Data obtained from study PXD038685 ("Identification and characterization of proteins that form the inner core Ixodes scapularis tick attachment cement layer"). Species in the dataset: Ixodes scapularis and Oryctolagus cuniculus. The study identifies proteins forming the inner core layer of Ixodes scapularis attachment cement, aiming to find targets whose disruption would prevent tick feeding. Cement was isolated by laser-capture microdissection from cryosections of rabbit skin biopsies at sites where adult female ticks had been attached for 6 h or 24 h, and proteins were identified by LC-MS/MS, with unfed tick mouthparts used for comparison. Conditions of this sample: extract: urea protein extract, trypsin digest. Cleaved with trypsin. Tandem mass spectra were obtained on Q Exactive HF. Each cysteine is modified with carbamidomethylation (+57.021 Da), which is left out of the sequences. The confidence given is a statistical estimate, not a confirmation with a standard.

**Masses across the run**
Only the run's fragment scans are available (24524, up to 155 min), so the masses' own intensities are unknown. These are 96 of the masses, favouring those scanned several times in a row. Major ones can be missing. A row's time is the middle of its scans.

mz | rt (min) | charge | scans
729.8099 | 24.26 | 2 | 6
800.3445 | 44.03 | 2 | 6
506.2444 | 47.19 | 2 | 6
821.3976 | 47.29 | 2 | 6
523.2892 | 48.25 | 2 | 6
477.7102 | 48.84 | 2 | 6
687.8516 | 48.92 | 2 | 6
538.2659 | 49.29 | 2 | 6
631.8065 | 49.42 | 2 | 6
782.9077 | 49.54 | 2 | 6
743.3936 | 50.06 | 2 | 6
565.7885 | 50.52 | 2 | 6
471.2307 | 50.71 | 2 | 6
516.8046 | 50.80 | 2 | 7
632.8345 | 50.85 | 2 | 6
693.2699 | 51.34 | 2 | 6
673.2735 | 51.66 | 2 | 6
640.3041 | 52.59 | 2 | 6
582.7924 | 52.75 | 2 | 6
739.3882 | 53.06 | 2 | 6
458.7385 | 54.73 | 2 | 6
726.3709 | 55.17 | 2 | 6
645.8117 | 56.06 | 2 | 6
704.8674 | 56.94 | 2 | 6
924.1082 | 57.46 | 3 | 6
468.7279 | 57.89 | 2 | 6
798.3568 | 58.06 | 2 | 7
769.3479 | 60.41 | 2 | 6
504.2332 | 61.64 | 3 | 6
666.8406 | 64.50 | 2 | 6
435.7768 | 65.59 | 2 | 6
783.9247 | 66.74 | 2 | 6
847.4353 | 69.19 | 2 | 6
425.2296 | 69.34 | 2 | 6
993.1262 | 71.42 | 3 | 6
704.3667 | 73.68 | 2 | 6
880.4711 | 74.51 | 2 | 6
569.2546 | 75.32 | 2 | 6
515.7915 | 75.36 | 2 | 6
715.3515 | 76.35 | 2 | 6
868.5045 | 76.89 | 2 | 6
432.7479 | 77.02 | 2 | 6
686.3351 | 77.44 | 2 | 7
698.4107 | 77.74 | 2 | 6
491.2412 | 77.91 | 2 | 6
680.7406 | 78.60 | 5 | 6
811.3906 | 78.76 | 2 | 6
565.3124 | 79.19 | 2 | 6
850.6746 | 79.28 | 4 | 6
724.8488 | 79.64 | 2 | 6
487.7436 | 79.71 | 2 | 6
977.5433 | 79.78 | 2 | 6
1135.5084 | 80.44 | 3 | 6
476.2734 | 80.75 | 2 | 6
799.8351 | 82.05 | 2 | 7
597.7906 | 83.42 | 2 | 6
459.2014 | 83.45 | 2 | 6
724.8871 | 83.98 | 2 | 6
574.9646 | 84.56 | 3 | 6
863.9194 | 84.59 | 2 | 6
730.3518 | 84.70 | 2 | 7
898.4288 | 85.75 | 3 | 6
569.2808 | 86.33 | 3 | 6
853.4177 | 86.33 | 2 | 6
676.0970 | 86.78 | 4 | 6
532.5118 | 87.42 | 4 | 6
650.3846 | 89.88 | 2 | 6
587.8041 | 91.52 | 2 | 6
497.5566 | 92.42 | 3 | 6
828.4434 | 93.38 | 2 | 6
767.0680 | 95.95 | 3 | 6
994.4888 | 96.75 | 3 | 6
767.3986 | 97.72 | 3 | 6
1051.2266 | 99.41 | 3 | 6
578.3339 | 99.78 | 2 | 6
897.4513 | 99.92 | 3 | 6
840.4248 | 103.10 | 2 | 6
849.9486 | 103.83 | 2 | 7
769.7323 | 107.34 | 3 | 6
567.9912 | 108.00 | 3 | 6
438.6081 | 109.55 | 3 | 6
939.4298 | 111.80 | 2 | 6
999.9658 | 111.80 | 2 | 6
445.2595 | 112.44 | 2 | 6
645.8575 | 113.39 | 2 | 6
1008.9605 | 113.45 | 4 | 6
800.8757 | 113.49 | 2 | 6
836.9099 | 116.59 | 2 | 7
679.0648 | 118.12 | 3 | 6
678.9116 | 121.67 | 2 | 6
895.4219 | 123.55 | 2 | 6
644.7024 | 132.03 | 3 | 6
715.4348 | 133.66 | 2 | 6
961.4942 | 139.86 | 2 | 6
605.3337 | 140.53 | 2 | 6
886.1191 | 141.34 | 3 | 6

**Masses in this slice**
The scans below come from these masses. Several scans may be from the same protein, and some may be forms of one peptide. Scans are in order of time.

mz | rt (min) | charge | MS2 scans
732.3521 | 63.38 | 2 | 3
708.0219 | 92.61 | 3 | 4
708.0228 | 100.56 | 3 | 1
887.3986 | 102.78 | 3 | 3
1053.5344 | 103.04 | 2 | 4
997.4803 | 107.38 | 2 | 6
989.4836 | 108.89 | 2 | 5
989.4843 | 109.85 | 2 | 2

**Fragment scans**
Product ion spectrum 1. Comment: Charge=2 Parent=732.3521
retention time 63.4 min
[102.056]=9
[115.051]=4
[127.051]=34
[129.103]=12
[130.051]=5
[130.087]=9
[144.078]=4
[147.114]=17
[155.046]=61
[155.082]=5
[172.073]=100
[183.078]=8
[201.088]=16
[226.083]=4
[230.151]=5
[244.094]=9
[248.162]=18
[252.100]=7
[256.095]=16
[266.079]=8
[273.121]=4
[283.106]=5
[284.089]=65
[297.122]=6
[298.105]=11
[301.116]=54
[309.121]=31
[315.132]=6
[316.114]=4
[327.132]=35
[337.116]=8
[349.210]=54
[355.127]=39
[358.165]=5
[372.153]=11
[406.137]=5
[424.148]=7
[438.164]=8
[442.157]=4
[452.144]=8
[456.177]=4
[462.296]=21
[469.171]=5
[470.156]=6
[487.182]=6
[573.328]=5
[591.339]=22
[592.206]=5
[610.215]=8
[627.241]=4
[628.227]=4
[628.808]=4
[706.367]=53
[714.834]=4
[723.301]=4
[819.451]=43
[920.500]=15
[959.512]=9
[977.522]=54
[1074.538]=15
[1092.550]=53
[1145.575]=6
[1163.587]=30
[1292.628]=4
Sequence: GNEADGTIDEITTK
P(correct): 99%
Protein: a variant or close relative of Putative vitellogenin-1 (A0A4D5RGV6)
Fragment ions: 102.056 is immonium E, 129.103 is y1-H2O+, 130.087 is y1-NH3+, 144.078 is a2+, 147.114 is y1+, 155.046 is b2-NH3+, 172.073 is b2+, 183.078 is int(EA-H2O), 201.088 is int(EA), 226.083 is int(NE-H2O), 230.151 is y2-H2O+, 244.094 is int(NE), 248.162 is y2+, 273.121 is a3+, 283.106 is b3-H2O+, 284.089 is b3-NH3+, 297.122 is int(NEA-H2O), 298.105 is int(EAD-H2O), 301.116 is b3+, 315.132 is int(NEA), 316.114 is int(EAD), 349.210 is y3+, 355.127 is b4-NH3+, 358.165 is int(IDE), 372.153 is b4+, 462.296 is y4+, 469.171 is b5-H2O+, 470.156 is b5-NH3+, 487.182 is b5+, 573.328 is y5-H2O+, 591.339 is y5+, 627.241 is b7-H2O+, 628.227 is b7-NH3+, 706.367 is y6+, 819.451 is y7+, 920.500 is y8+, 959.512 is y9-H2O+, 977.522 is y9+, 1074.538 is y10-H2O+, 1092.550 is y10+, 1145.575 is y11-H2O+, 1163.587 is y11+, 1292.628 is y12+

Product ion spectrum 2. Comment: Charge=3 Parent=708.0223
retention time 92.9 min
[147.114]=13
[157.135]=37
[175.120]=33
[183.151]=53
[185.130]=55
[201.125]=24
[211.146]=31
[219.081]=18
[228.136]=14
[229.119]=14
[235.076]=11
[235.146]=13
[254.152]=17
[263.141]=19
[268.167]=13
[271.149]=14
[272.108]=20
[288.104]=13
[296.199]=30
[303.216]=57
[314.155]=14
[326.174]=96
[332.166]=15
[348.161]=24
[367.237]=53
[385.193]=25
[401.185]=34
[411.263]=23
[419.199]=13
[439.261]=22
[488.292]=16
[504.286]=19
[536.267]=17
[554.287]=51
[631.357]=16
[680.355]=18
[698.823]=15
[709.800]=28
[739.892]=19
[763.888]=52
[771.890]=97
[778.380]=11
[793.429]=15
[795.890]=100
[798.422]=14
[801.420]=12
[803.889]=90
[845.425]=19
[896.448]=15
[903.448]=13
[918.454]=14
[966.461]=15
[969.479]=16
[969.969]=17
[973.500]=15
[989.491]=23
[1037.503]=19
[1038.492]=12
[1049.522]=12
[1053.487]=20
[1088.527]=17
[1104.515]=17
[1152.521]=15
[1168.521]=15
Sequence: IAM(+15.99)SIPIDIDAGMNM(+15.99)VDRK
P(correct): 90%
Alternative assignments: IAM(+15.99)SIPIDIDAGM(+15.99)NMVDRK (prob. 10%)
Protein: a variant or close relative of Putative vitellogenin-1 (A0A4D5RGV6)
Fragment ions, taking the likeliest candidate: 147.114 is y1+, 157.135 is a2+, 185.130 is b2+, 268.167 is b3-CH4SO+, 303.216 is y2+, 314.155 is b3-H2O+, 326.174 is int(PID), 332.166 is b3+, 348.161 is int(M(+15.99)SI), 401.185 is b4-H2O+, 411.263 is int(SIPI), 419.199 is b4+, 439.261 is int(IPID), 554.287 is int(PIDID), 763.888 is y14-CH4SO++, 795.890 is y14++, 966.461 is y8+, 969.479 is y17++, 973.500 is y9-CH4SO+, 1037.503 is y9+, 1088.527 is y10-CH4SO+, 1152.521 is y10+

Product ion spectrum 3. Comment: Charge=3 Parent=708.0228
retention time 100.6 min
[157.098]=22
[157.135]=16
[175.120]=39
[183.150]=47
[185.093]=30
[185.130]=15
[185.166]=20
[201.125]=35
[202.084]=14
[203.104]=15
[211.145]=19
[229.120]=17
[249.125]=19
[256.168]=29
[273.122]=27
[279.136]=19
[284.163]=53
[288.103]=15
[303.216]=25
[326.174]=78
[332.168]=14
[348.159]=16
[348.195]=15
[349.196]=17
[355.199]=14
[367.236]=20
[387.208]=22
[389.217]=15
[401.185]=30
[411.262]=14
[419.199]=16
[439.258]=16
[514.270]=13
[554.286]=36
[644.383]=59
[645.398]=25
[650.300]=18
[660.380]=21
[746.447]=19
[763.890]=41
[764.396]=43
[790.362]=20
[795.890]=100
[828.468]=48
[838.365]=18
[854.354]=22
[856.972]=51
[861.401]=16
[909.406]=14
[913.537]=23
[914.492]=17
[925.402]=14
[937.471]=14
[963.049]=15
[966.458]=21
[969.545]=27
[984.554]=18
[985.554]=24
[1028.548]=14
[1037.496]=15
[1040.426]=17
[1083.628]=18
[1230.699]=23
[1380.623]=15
The same precursor as scan 2, but 8 min later. Recurring here: that scan's b2+, b3+, b4+, y2+, y8+, y9+ and y14++.
Sequence: IAM(+15.99)SIPIDIDAGMNM(+15.99)VDRK
P(correct): 55%
Alternative assignments: IAM(+15.99)SIPIDIDAGM(+15.99)NMVDRK (prob. 35%)
Protein: a variant or close relative of Putative vitellogenin-1 (A0A4D5RGV6)
Fragment ions, taking the likeliest candidate: 157.135 is a2+, 185.130 is b2+, 303.216 is y2+, 332.168 is b3+, 355.199 is b4-CH4SO+, 401.185 is b4-H2O+, 419.199 is b4+, 514.270 is b5-H2O+, 763.890 is y14-CH4SO++, 764.396 is y14-CH4SO++ isotope, 795.890 is y14++, 966.458 is y8+, 1037.496 is y9+

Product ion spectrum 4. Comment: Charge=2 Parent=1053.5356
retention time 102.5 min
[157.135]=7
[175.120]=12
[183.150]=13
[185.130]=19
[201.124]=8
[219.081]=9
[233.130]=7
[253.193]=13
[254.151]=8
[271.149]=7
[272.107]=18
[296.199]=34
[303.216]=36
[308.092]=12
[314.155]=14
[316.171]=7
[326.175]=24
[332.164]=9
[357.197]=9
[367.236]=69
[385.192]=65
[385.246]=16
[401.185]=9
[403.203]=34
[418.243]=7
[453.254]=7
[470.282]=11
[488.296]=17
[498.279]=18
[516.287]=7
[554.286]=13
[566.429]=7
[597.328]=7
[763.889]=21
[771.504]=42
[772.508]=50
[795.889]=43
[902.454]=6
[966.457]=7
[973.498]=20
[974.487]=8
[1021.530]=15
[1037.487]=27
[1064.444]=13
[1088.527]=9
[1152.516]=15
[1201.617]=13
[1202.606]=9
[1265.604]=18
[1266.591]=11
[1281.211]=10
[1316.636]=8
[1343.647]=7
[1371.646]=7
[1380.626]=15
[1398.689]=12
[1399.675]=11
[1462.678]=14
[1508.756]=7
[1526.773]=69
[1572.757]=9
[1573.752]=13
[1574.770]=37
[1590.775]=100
Relative to scan 2, the neutral mass is about 15.99 Da lighter. The peaks in common include scan 2's b2+, y2+, y8+, y9+, y10+ and y14++. Moved by the same mass: that scan's b3+ to 316.171, b4+ to 403.203.
Sequence: IAMSIPIDIDAGM(+15.99)NMVDRK
P(correct): 55%
Alternative assignments: IAMSIPIDIDAGMNM(+15.99)VDRK (prob. 45%)
Protein: a variant or close relative of Putative vitellogenin-1 (A0A4D5RGV6)
Fragment ions, taking the likeliest candidate: 157.135 is a2+, 185.130 is b2+, 303.216 is y2+, 314.155 is int(MSI-H2O), 316.171 is b3+, 326.175 is int(PID), 332.164 is int(MSI), 385.192 is b4-H2O+, 403.203 is b4+, 418.243 is y3+, 488.296 is a5+, 498.279 is b5-H2O+, 516.287 is b5+, 554.286 is int(PIDID), 763.889 is y14-CH4SO++, 795.889 is y14++, 902.454 is y8-CH4SO+, 966.457 is y8+, 973.498 is y9-CH4SO+, 1021.530 is precursor-CH4SO++, 1037.487 is y9+, 1088.527 is y10-CH4SO+, 1152.516 is y10+, 1265.604 is y11+, 1316.636 is y12-CH4SO+, 1380.626 is y12+, 1526.773 is y14-CH4SO+, 1572.757 is y14-H2O+, 1573.752 is y14-NH3+, 1590.775 is y14+

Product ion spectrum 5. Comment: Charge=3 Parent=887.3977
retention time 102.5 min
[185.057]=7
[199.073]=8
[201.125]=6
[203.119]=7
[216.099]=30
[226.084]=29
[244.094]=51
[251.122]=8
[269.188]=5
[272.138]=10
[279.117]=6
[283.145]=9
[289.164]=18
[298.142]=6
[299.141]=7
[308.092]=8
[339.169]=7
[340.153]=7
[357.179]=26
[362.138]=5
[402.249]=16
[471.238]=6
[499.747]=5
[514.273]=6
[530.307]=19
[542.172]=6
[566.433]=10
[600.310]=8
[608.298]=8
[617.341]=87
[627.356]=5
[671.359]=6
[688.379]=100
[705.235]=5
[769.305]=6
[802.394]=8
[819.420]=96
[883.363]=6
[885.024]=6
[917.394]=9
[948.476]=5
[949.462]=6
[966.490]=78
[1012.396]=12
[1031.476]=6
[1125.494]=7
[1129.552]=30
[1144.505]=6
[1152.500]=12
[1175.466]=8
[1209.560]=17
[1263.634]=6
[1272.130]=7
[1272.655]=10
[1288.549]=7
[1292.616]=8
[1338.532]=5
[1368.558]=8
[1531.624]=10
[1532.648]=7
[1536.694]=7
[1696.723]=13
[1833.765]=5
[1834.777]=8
Sequence: NEIGWNIHCDEYYFMASQLNR
P(correct): 99%
Protein: a variant or close relative of Putative vitellogenin-1 (A0A4D5RGV6)
Fragment ions: 216.099 is a2+, 226.084 is b2-H2O+, 244.094 is b2+, 251.122 is int(FM-CO), 272.138 is y2-NH3+, 279.117 is int(FM), 289.164 is y2+, 339.169 is b3-H2O+, 340.153 is b3-NH3+, 357.179 is b3+, 402.249 is y3+, 471.238 is int(IGWN), 530.307 is y4+, 542.172 is int(HCDE), 600.310 is y5-NH3+, 617.341 is y5+, 688.379 is y6+, 802.394 is y7-NH3+, 819.420 is y7+, 917.394 is y14++, 948.476 is y8-H2O+, 949.462 is y8-NH3+, 966.490 is y8+, 1129.552 is y9+, 1152.500 is y18++, 1292.616 is y10+, 1368.558 is b11+, 1531.624 is b12+, 1536.694 is y12+, 1696.723 is y13+, 1833.765 is y14+, 1834.777 is y14+ isotope

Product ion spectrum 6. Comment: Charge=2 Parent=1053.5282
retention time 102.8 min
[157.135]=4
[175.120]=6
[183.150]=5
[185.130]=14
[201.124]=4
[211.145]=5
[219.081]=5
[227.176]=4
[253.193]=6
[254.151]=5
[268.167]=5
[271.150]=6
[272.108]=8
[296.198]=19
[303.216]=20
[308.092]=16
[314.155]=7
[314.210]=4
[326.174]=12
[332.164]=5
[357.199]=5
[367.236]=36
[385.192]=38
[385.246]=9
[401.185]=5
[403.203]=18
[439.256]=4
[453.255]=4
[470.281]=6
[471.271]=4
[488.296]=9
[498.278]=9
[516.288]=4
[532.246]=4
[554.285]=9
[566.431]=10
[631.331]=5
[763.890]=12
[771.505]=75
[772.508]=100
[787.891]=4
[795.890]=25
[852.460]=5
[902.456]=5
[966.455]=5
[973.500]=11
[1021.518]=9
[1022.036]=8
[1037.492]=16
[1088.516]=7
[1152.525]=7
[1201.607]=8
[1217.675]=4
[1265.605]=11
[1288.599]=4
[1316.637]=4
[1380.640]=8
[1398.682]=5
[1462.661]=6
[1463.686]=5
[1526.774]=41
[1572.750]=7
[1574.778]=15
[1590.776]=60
Against scan 2, the neutral mass is about 16.00 Da lighter. Shared peaks include scan 2's b2+, y2+, y8+, y9+, y10+ and y14++. Moved by the same mass: scan 2's b4+ to 403.203.
Sequence: IAMSIPIDIDAGM(+15.99)NMVDRK
P(correct): 60%
Alternative assignments: IAMSIPIDIDAGMNM(+15.99)VDRK (prob. 35%)
Protein: a variant or close relative of Putative vitellogenin-1 (A0A4D5RGV6)
Fragment ions, taking the likeliest candidate: 157.135 is a2+, 185.130 is b2+, 303.216 is y2+, 314.155 is int(MSI-H2O), 326.174 is int(PID), 332.164 is int(MSI), 385.192 is b4-H2O+, 403.203 is b4+, 439.256 is int(IPID), 488.296 is a5+, 498.278 is b5-H2O+, 516.288 is b5+, 554.285 is int(PIDID), 631.331 is y5-NH3+, 763.890 is y14-CH4SO++, 795.890 is y14++, 902.456 is y8-CH4SO+, 966.455 is y8+, 973.500 is y9-CH4SO+, 1037.492 is y9+, 1088.516 is y10-CH4SO+, 1152.525 is y10+, 1201.607 is y11-CH4SO+, 1265.605 is y11+, 1316.637 is y12-CH4SO+, 1380.640 is y12+, 1526.774 is y14-CH4SO+, 1572.750 is y14-H2O+, 1590.776 is y14+

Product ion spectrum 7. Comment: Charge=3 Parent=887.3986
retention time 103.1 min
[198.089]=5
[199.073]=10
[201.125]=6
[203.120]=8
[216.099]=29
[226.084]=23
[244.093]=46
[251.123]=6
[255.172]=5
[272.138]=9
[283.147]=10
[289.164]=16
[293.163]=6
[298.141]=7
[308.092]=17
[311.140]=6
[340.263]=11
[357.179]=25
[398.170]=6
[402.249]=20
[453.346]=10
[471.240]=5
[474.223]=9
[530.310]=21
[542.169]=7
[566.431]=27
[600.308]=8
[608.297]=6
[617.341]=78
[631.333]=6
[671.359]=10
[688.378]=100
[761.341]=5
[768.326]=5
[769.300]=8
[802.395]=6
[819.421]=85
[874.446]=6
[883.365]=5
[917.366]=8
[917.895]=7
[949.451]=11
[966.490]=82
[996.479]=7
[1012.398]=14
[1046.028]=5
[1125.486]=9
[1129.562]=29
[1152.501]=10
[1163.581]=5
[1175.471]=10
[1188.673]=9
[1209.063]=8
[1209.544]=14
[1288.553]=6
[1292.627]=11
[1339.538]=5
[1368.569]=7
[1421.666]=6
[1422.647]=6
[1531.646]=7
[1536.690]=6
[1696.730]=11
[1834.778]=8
The same precursor as scan 5. The peaks in common include scan 5's y6+, y7+, y8+, y9+, y10+, y12+, y13+ and y18++.
Sequence: NEIGWNIHCDEYYFMASQLNR
P(correct): 99%
Protein: a variant or close relative of Putative vitellogenin-1 (A0A4D5RGV6)
Fragment ions: 216.099 is a2+, 226.084 is b2-H2O+, 244.093 is b2+, 272.138 is y2-NH3+, 283.147 is int(YF-CO), 289.164 is y2+, 311.140 is int(YF), 357.179 is b3+, 402.249 is y3+, 471.240 is int(IGWN), 474.223 is b8-NH3++, 530.310 is y4+, 542.169 is int(HCDE), 600.308 is y5-NH3+, 617.341 is y5+, 671.359 is y6-NH3+, 688.378 is y6+, 802.395 is y7-NH3+, 819.421 is y7+, 949.451 is y8-NH3+, 966.490 is y8+, 1129.562 is y9+, 1152.501 is y18++, 1209.063 is y19++, 1292.627 is y10+, 1368.569 is b11+, 1421.666 is y11+, 1531.646 is b12+, 1536.690 is y12+, 1696.730 is y13+

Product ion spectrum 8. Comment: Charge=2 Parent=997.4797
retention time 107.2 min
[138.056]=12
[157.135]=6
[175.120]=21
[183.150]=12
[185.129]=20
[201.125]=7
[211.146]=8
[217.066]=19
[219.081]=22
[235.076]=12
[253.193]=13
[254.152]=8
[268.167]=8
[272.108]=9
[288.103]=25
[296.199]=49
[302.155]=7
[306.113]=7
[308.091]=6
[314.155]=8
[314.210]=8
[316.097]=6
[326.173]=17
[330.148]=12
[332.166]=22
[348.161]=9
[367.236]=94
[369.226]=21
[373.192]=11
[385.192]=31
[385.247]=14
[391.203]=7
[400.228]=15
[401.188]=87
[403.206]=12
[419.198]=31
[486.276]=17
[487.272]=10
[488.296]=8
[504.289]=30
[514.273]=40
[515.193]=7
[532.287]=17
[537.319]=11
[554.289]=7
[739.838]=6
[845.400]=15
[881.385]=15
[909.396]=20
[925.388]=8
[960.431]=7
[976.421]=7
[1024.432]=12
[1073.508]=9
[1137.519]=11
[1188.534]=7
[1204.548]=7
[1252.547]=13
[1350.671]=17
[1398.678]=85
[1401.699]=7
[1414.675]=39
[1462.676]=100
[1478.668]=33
Compared with scan 2, this peptide measures about 128.10 Da lighter. The peaks in common include scan 2's b2+, b3+ and b4+. Shifted by that mass: that scan's y2+ to 175.120 (y1+ here), y9+ to 909.396 (y8+ here), y10+ to 1024.432 (y9+ here).
Sequence: IAM(+15.99)SIPIDIDAGM(+15.99)NMVDR
P(correct): 50%
Alternative assignments: IAM(+15.99)SIPIDIDAGMNM(+15.99)VDR (prob. 45%)
Protein: a variant or close relative of Putative vitellogenin-1 (A0A4D5RGV6)
Fragment ions, taking the likeliest candidate: 157.135 is a2+, 175.120 is y1+, 185.129 is b2+, 268.167 is b3-CH4SO+, 288.103 is int(AM(+15.99)S-H2O), 306.113 is int(AM(+15.99)S), 314.155 is b3-H2O+, 326.173 is int(PID), 330.148 is int(M(+15.99)SI-H2O), 332.166 is b3+, 348.161 is int(M(+15.99)SI), 391.203 is a4+, 401.188 is b4-H2O+, 419.198 is b4+, 504.289 is a5+, 514.273 is b5-H2O+, 532.287 is b5+, 554.289 is int(PIDID), 845.400 is y8-CH4SO+, 909.396 is y8+, 960.431 is y9-CH4SO+, 1024.432 is y9+, 1073.508 is y10-CH4SO+, 1137.519 is y10+, 1188.534 is y11-CH4SO+, 1252.547 is y11+, 1398.678 is y13-CH4SO+, 1462.676 is y13+

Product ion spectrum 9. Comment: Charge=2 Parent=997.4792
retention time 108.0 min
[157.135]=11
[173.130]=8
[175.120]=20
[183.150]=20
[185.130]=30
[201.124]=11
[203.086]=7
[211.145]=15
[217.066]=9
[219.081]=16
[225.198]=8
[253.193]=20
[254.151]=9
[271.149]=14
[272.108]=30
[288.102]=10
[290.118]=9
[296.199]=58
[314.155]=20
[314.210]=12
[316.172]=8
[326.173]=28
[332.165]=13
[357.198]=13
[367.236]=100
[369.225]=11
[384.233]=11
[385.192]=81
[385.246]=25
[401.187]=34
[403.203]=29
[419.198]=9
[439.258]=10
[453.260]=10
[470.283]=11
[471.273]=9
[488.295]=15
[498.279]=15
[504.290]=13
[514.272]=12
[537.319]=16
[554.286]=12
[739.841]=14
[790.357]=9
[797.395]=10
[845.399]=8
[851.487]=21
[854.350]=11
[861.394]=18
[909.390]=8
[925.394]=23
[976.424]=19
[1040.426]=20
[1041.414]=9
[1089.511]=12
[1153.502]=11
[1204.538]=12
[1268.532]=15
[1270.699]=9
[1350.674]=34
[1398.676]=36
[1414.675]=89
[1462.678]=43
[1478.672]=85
Sequence: IAMSIPIDIDAGM(+15.99)NM(+15.99)VDR
P(correct): 99%
Protein: a variant or close relative of Putative vitellogenin-1 (A0A4D5RGV6)
Fragment ions: 157.135 is a2+, 175.120 is y1+, 185.130 is b2+, 272.108 is int(AMS-H2O), 290.118 is int(AMS), 314.155 is int(MSI-H2O), 316.172 is b3+, 326.173 is int(PID), 332.165 is int(MSI), 385.192 is b4-H2O+, 403.203 is b4+, 439.258 is int(IPID), 498.279 is b5-H2O+, 554.286 is int(PIDID), 739.841 is y13++, 790.357 is y7-CH4SO+, 854.350 is y7+, 861.394 is y8-CH4SO+, 925.394 is y8+, 976.424 is y9-CH4SO+, 1040.426 is y9+, 1089.511 is y10-CH4SO+, 1153.502 is y10+, 1204.538 is y11-CH4SO+, 1268.532 is y11+, 1414.675 is y13-CH4SO+, 1478.672 is y13+

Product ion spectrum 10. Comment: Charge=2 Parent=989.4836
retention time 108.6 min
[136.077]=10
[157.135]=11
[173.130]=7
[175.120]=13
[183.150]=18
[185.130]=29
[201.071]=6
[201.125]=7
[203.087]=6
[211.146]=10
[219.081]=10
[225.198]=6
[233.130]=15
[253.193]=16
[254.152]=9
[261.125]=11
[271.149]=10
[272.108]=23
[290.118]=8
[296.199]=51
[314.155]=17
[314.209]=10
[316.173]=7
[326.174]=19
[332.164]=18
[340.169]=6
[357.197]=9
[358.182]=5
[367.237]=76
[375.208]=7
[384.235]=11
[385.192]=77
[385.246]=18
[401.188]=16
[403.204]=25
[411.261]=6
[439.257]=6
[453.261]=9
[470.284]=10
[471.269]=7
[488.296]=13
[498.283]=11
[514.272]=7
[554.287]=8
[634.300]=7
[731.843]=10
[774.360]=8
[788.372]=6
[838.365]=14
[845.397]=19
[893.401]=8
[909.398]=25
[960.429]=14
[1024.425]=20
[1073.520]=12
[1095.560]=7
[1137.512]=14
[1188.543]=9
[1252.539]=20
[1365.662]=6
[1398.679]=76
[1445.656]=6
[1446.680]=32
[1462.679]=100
Compared with scan 9, this peptide measures about 15.99 Da lighter. The peaks in common include that scan's b2+, b3+, b4+ and y1+. Shifted by that mass: that scan's y7+ to 838.365, y8+ to 909.398, y9+ to 1024.425, y10+ to 1137.512, y11+ to 1252.539.
Sequence: IAMSIPIDIDAGM(+15.99)NMVDR
P(correct): 90%
Alternative assignments: IAMSIPIDIDAGMNM(+15.99)VDR (prob. 10%)
Protein: a variant or close relative of Putative vitellogenin-1 (A0A4D5RGV6)
Fragment ions, taking the likeliest candidate: 157.135 is a2+, 175.120 is y1+, 185.130 is b2+, 272.108 is int(AMS-H2O), 290.118 is int(AMS), 314.155 is int(MSI-H2O), 316.173 is b3+, 326.174 is int(PID), 332.164 is int(MSI), 375.208 is a4+, 385.192 is b4-H2O+, 403.204 is b4+, 411.261 is int(SIPI), 439.257 is int(IPID), 498.283 is b5-H2O+, 554.287 is int(PIDID), 634.300 is y5+, 731.843 is y13++, 774.360 is y7-CH4SO+, 838.365 is y7+, 845.397 is y8-CH4SO+, 909.398 is y8+, 960.429 is y9-CH4SO+, 1024.425 is y9+, 1073.520 is y10-CH4SO+, 1137.512 is y10+, 1188.543 is y11-CH4SO+, 1252.539 is y11+, 1398.679 is y13-CH4SO+, 1445.656 is y13-NH3+, 1462.679 is y13+

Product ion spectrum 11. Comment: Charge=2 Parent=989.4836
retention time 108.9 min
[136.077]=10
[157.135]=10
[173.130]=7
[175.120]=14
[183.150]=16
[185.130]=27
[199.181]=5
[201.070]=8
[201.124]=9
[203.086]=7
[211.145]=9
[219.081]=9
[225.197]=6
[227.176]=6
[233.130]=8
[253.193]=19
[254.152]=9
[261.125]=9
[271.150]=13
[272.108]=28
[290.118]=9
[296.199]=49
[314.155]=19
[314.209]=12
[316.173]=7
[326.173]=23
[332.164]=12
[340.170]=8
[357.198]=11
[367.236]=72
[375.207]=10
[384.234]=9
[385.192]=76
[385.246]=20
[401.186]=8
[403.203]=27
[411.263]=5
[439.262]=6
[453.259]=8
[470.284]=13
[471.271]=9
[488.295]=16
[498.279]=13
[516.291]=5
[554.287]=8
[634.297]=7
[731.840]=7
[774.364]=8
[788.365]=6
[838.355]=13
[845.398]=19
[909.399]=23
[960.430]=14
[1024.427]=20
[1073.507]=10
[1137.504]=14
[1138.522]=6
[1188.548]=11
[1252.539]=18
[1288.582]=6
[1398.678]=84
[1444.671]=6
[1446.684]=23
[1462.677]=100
Same precursor as scan 10 and at about the same time. Shared peaks include scan 10's y5+, y7+, y8+, y9+, y10+, y11+, y13+ and y13++.
Sequence: IAMSIPIDIDAGM(+15.99)NMVDR
P(correct): 85%
Alternative assignments: IAMSIPIDIDAGMNM(+15.99)VDR (prob. 10%)
Protein: a variant or close relative of Putative vitellogenin-1 (A0A4D5RGV6)
Fragment ions, taking the likeliest candidate: 157.135 is a2+, 175.120 is y1+, 185.130 is b2+, 272.108 is int(AMS-H2O), 290.118 is int(AMS), 314.155 is int(MSI-H2O), 316.173 is b3+, 326.173 is int(PID), 332.164 is int(MSI), 375.207 is a4+, 385.192 is b4-H2O+, 403.203 is b4+, 411.263 is int(SIPI), 488.295 is a5+, 498.279 is b5-H2O+, 516.291 is b5+, 554.287 is int(PIDID), 634.297 is y5+, 731.840 is y13++, 774.364 is y7-CH4SO+, 838.355 is y7+, 845.398 is y8-CH4SO+, 909.399 is y8+, 960.430 is y9-CH4SO+, 1024.427 is y9+, 1073.507 is y10-CH4SO+, 1137.504 is y10+, 1252.539 is y11+, 1398.678 is y13-CH4SO+, 1444.671 is y13-H2O+, 1462.677 is y13+

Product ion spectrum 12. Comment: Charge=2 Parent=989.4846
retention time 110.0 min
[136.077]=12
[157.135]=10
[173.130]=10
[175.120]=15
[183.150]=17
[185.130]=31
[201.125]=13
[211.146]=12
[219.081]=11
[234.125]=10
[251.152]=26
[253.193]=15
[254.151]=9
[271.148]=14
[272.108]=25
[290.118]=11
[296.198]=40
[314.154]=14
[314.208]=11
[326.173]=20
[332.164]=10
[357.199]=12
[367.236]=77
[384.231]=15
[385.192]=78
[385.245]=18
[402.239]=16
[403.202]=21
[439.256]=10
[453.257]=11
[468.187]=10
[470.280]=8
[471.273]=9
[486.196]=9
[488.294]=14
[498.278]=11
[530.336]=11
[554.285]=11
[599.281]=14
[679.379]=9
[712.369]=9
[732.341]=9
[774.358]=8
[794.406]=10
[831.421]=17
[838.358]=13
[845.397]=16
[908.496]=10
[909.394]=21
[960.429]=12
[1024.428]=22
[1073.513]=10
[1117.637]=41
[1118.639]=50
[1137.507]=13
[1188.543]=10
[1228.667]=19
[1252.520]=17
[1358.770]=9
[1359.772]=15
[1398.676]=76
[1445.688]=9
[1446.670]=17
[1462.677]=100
Same precursor as scan 10. A modification may sit on another residue here, which would move the fragments between the two sites. Shared peaks include that scan's b4+, y1+, y7+, y8+, y9+, y10+, y11+ and y13+.
Sequence: IAMSIPIDIDAGMNM(+15.99)VDR
P(correct): 50%
Alternative assignments: IAMSIPIDIDAGM(+15.99)NMVDR (prob. 45%)
Protein: a variant or close relative of Putative vitellogenin-1 (A0A4D5RGV6)
Fragment ions, taking the likeliest candidate: 157.135 is a2+, 175.120 is y1+, 185.130 is b2+, 272.108 is int(AMS-H2O), 290.118 is int(AMS), 314.154 is int(MSI-H2O), 326.173 is int(PID), 332.164 is int(MSI), 385.192 is b4-H2O+, 403.202 is b4+, 439.256 is int(IPID), 498.278 is b5-H2O+, 554.285 is int(PIDID), 774.358 is y7-CH4SO+, 838.358 is y7+, 845.397 is y8-CH4SO+, 909.394 is y8+, 960.429 is y9-CH4SO+, 1024.428 is y9+, 1073.513 is y10-CH4SO+, 1137.507 is y10+, 1188.543 is y11-CH4SO+, 1252.520 is y11+, 1398.676 is y13-CH4SO+, 1462.677 is y13+

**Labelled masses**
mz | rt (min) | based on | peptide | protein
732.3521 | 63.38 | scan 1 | GNEADGTIDEITTK | a variant or close relative of Putative vitellogenin-1 (A0A4D5RGV6)
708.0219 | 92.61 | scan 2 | IAM(+15.99)SIPIDIDAGMNM(+15.99)VDRK (site uncertain) | a variant or close relative of Putative vitellogenin-1 (A0A4D5RGV6)
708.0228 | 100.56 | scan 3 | IAM(+15.99)SIPIDIDAGMNM(+15.99)VDRK (site uncertain) | a variant or close relative of Putative vitellogenin-1 (A0A4D5RGV6)
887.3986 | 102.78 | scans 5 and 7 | NEIGWNIHCDEYYFMASQLNR | a variant or close relative of Putative vitellogenin-1 (A0A4D5RGV6)
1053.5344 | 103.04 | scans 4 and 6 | IAMSIPIDIDAGM(+15.99)NMVDRK (site uncertain) | a variant or close relative of Putative vitellogenin-1 (A0A4D5RGV6)
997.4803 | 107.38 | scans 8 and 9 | IAMSIPIDIDAGM(+15.99)NM(+15.99)VDR | a variant or close relative of Putative vitellogenin-1 (A0A4D5RGV6)
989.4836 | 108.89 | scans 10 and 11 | IAMSIPIDIDAGM(+15.99)NMVDR (site uncertain) | a variant or close relative of Putative vitellogenin-1 (A0A4D5RGV6)
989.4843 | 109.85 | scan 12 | IAMSIPIDIDAGMNM(+15.99)VDR (site uncertain) | a variant or close relative of Putative vitellogenin-1 (A0A4D5RGV6)

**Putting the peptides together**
- Scans 1, 2, 3, 4, 5, 6, 7, 8, 9, 10, 11 and 12: 4 peptides of Putative vitellogenin-1 (A0A4D5RGV6) or of its close relatives.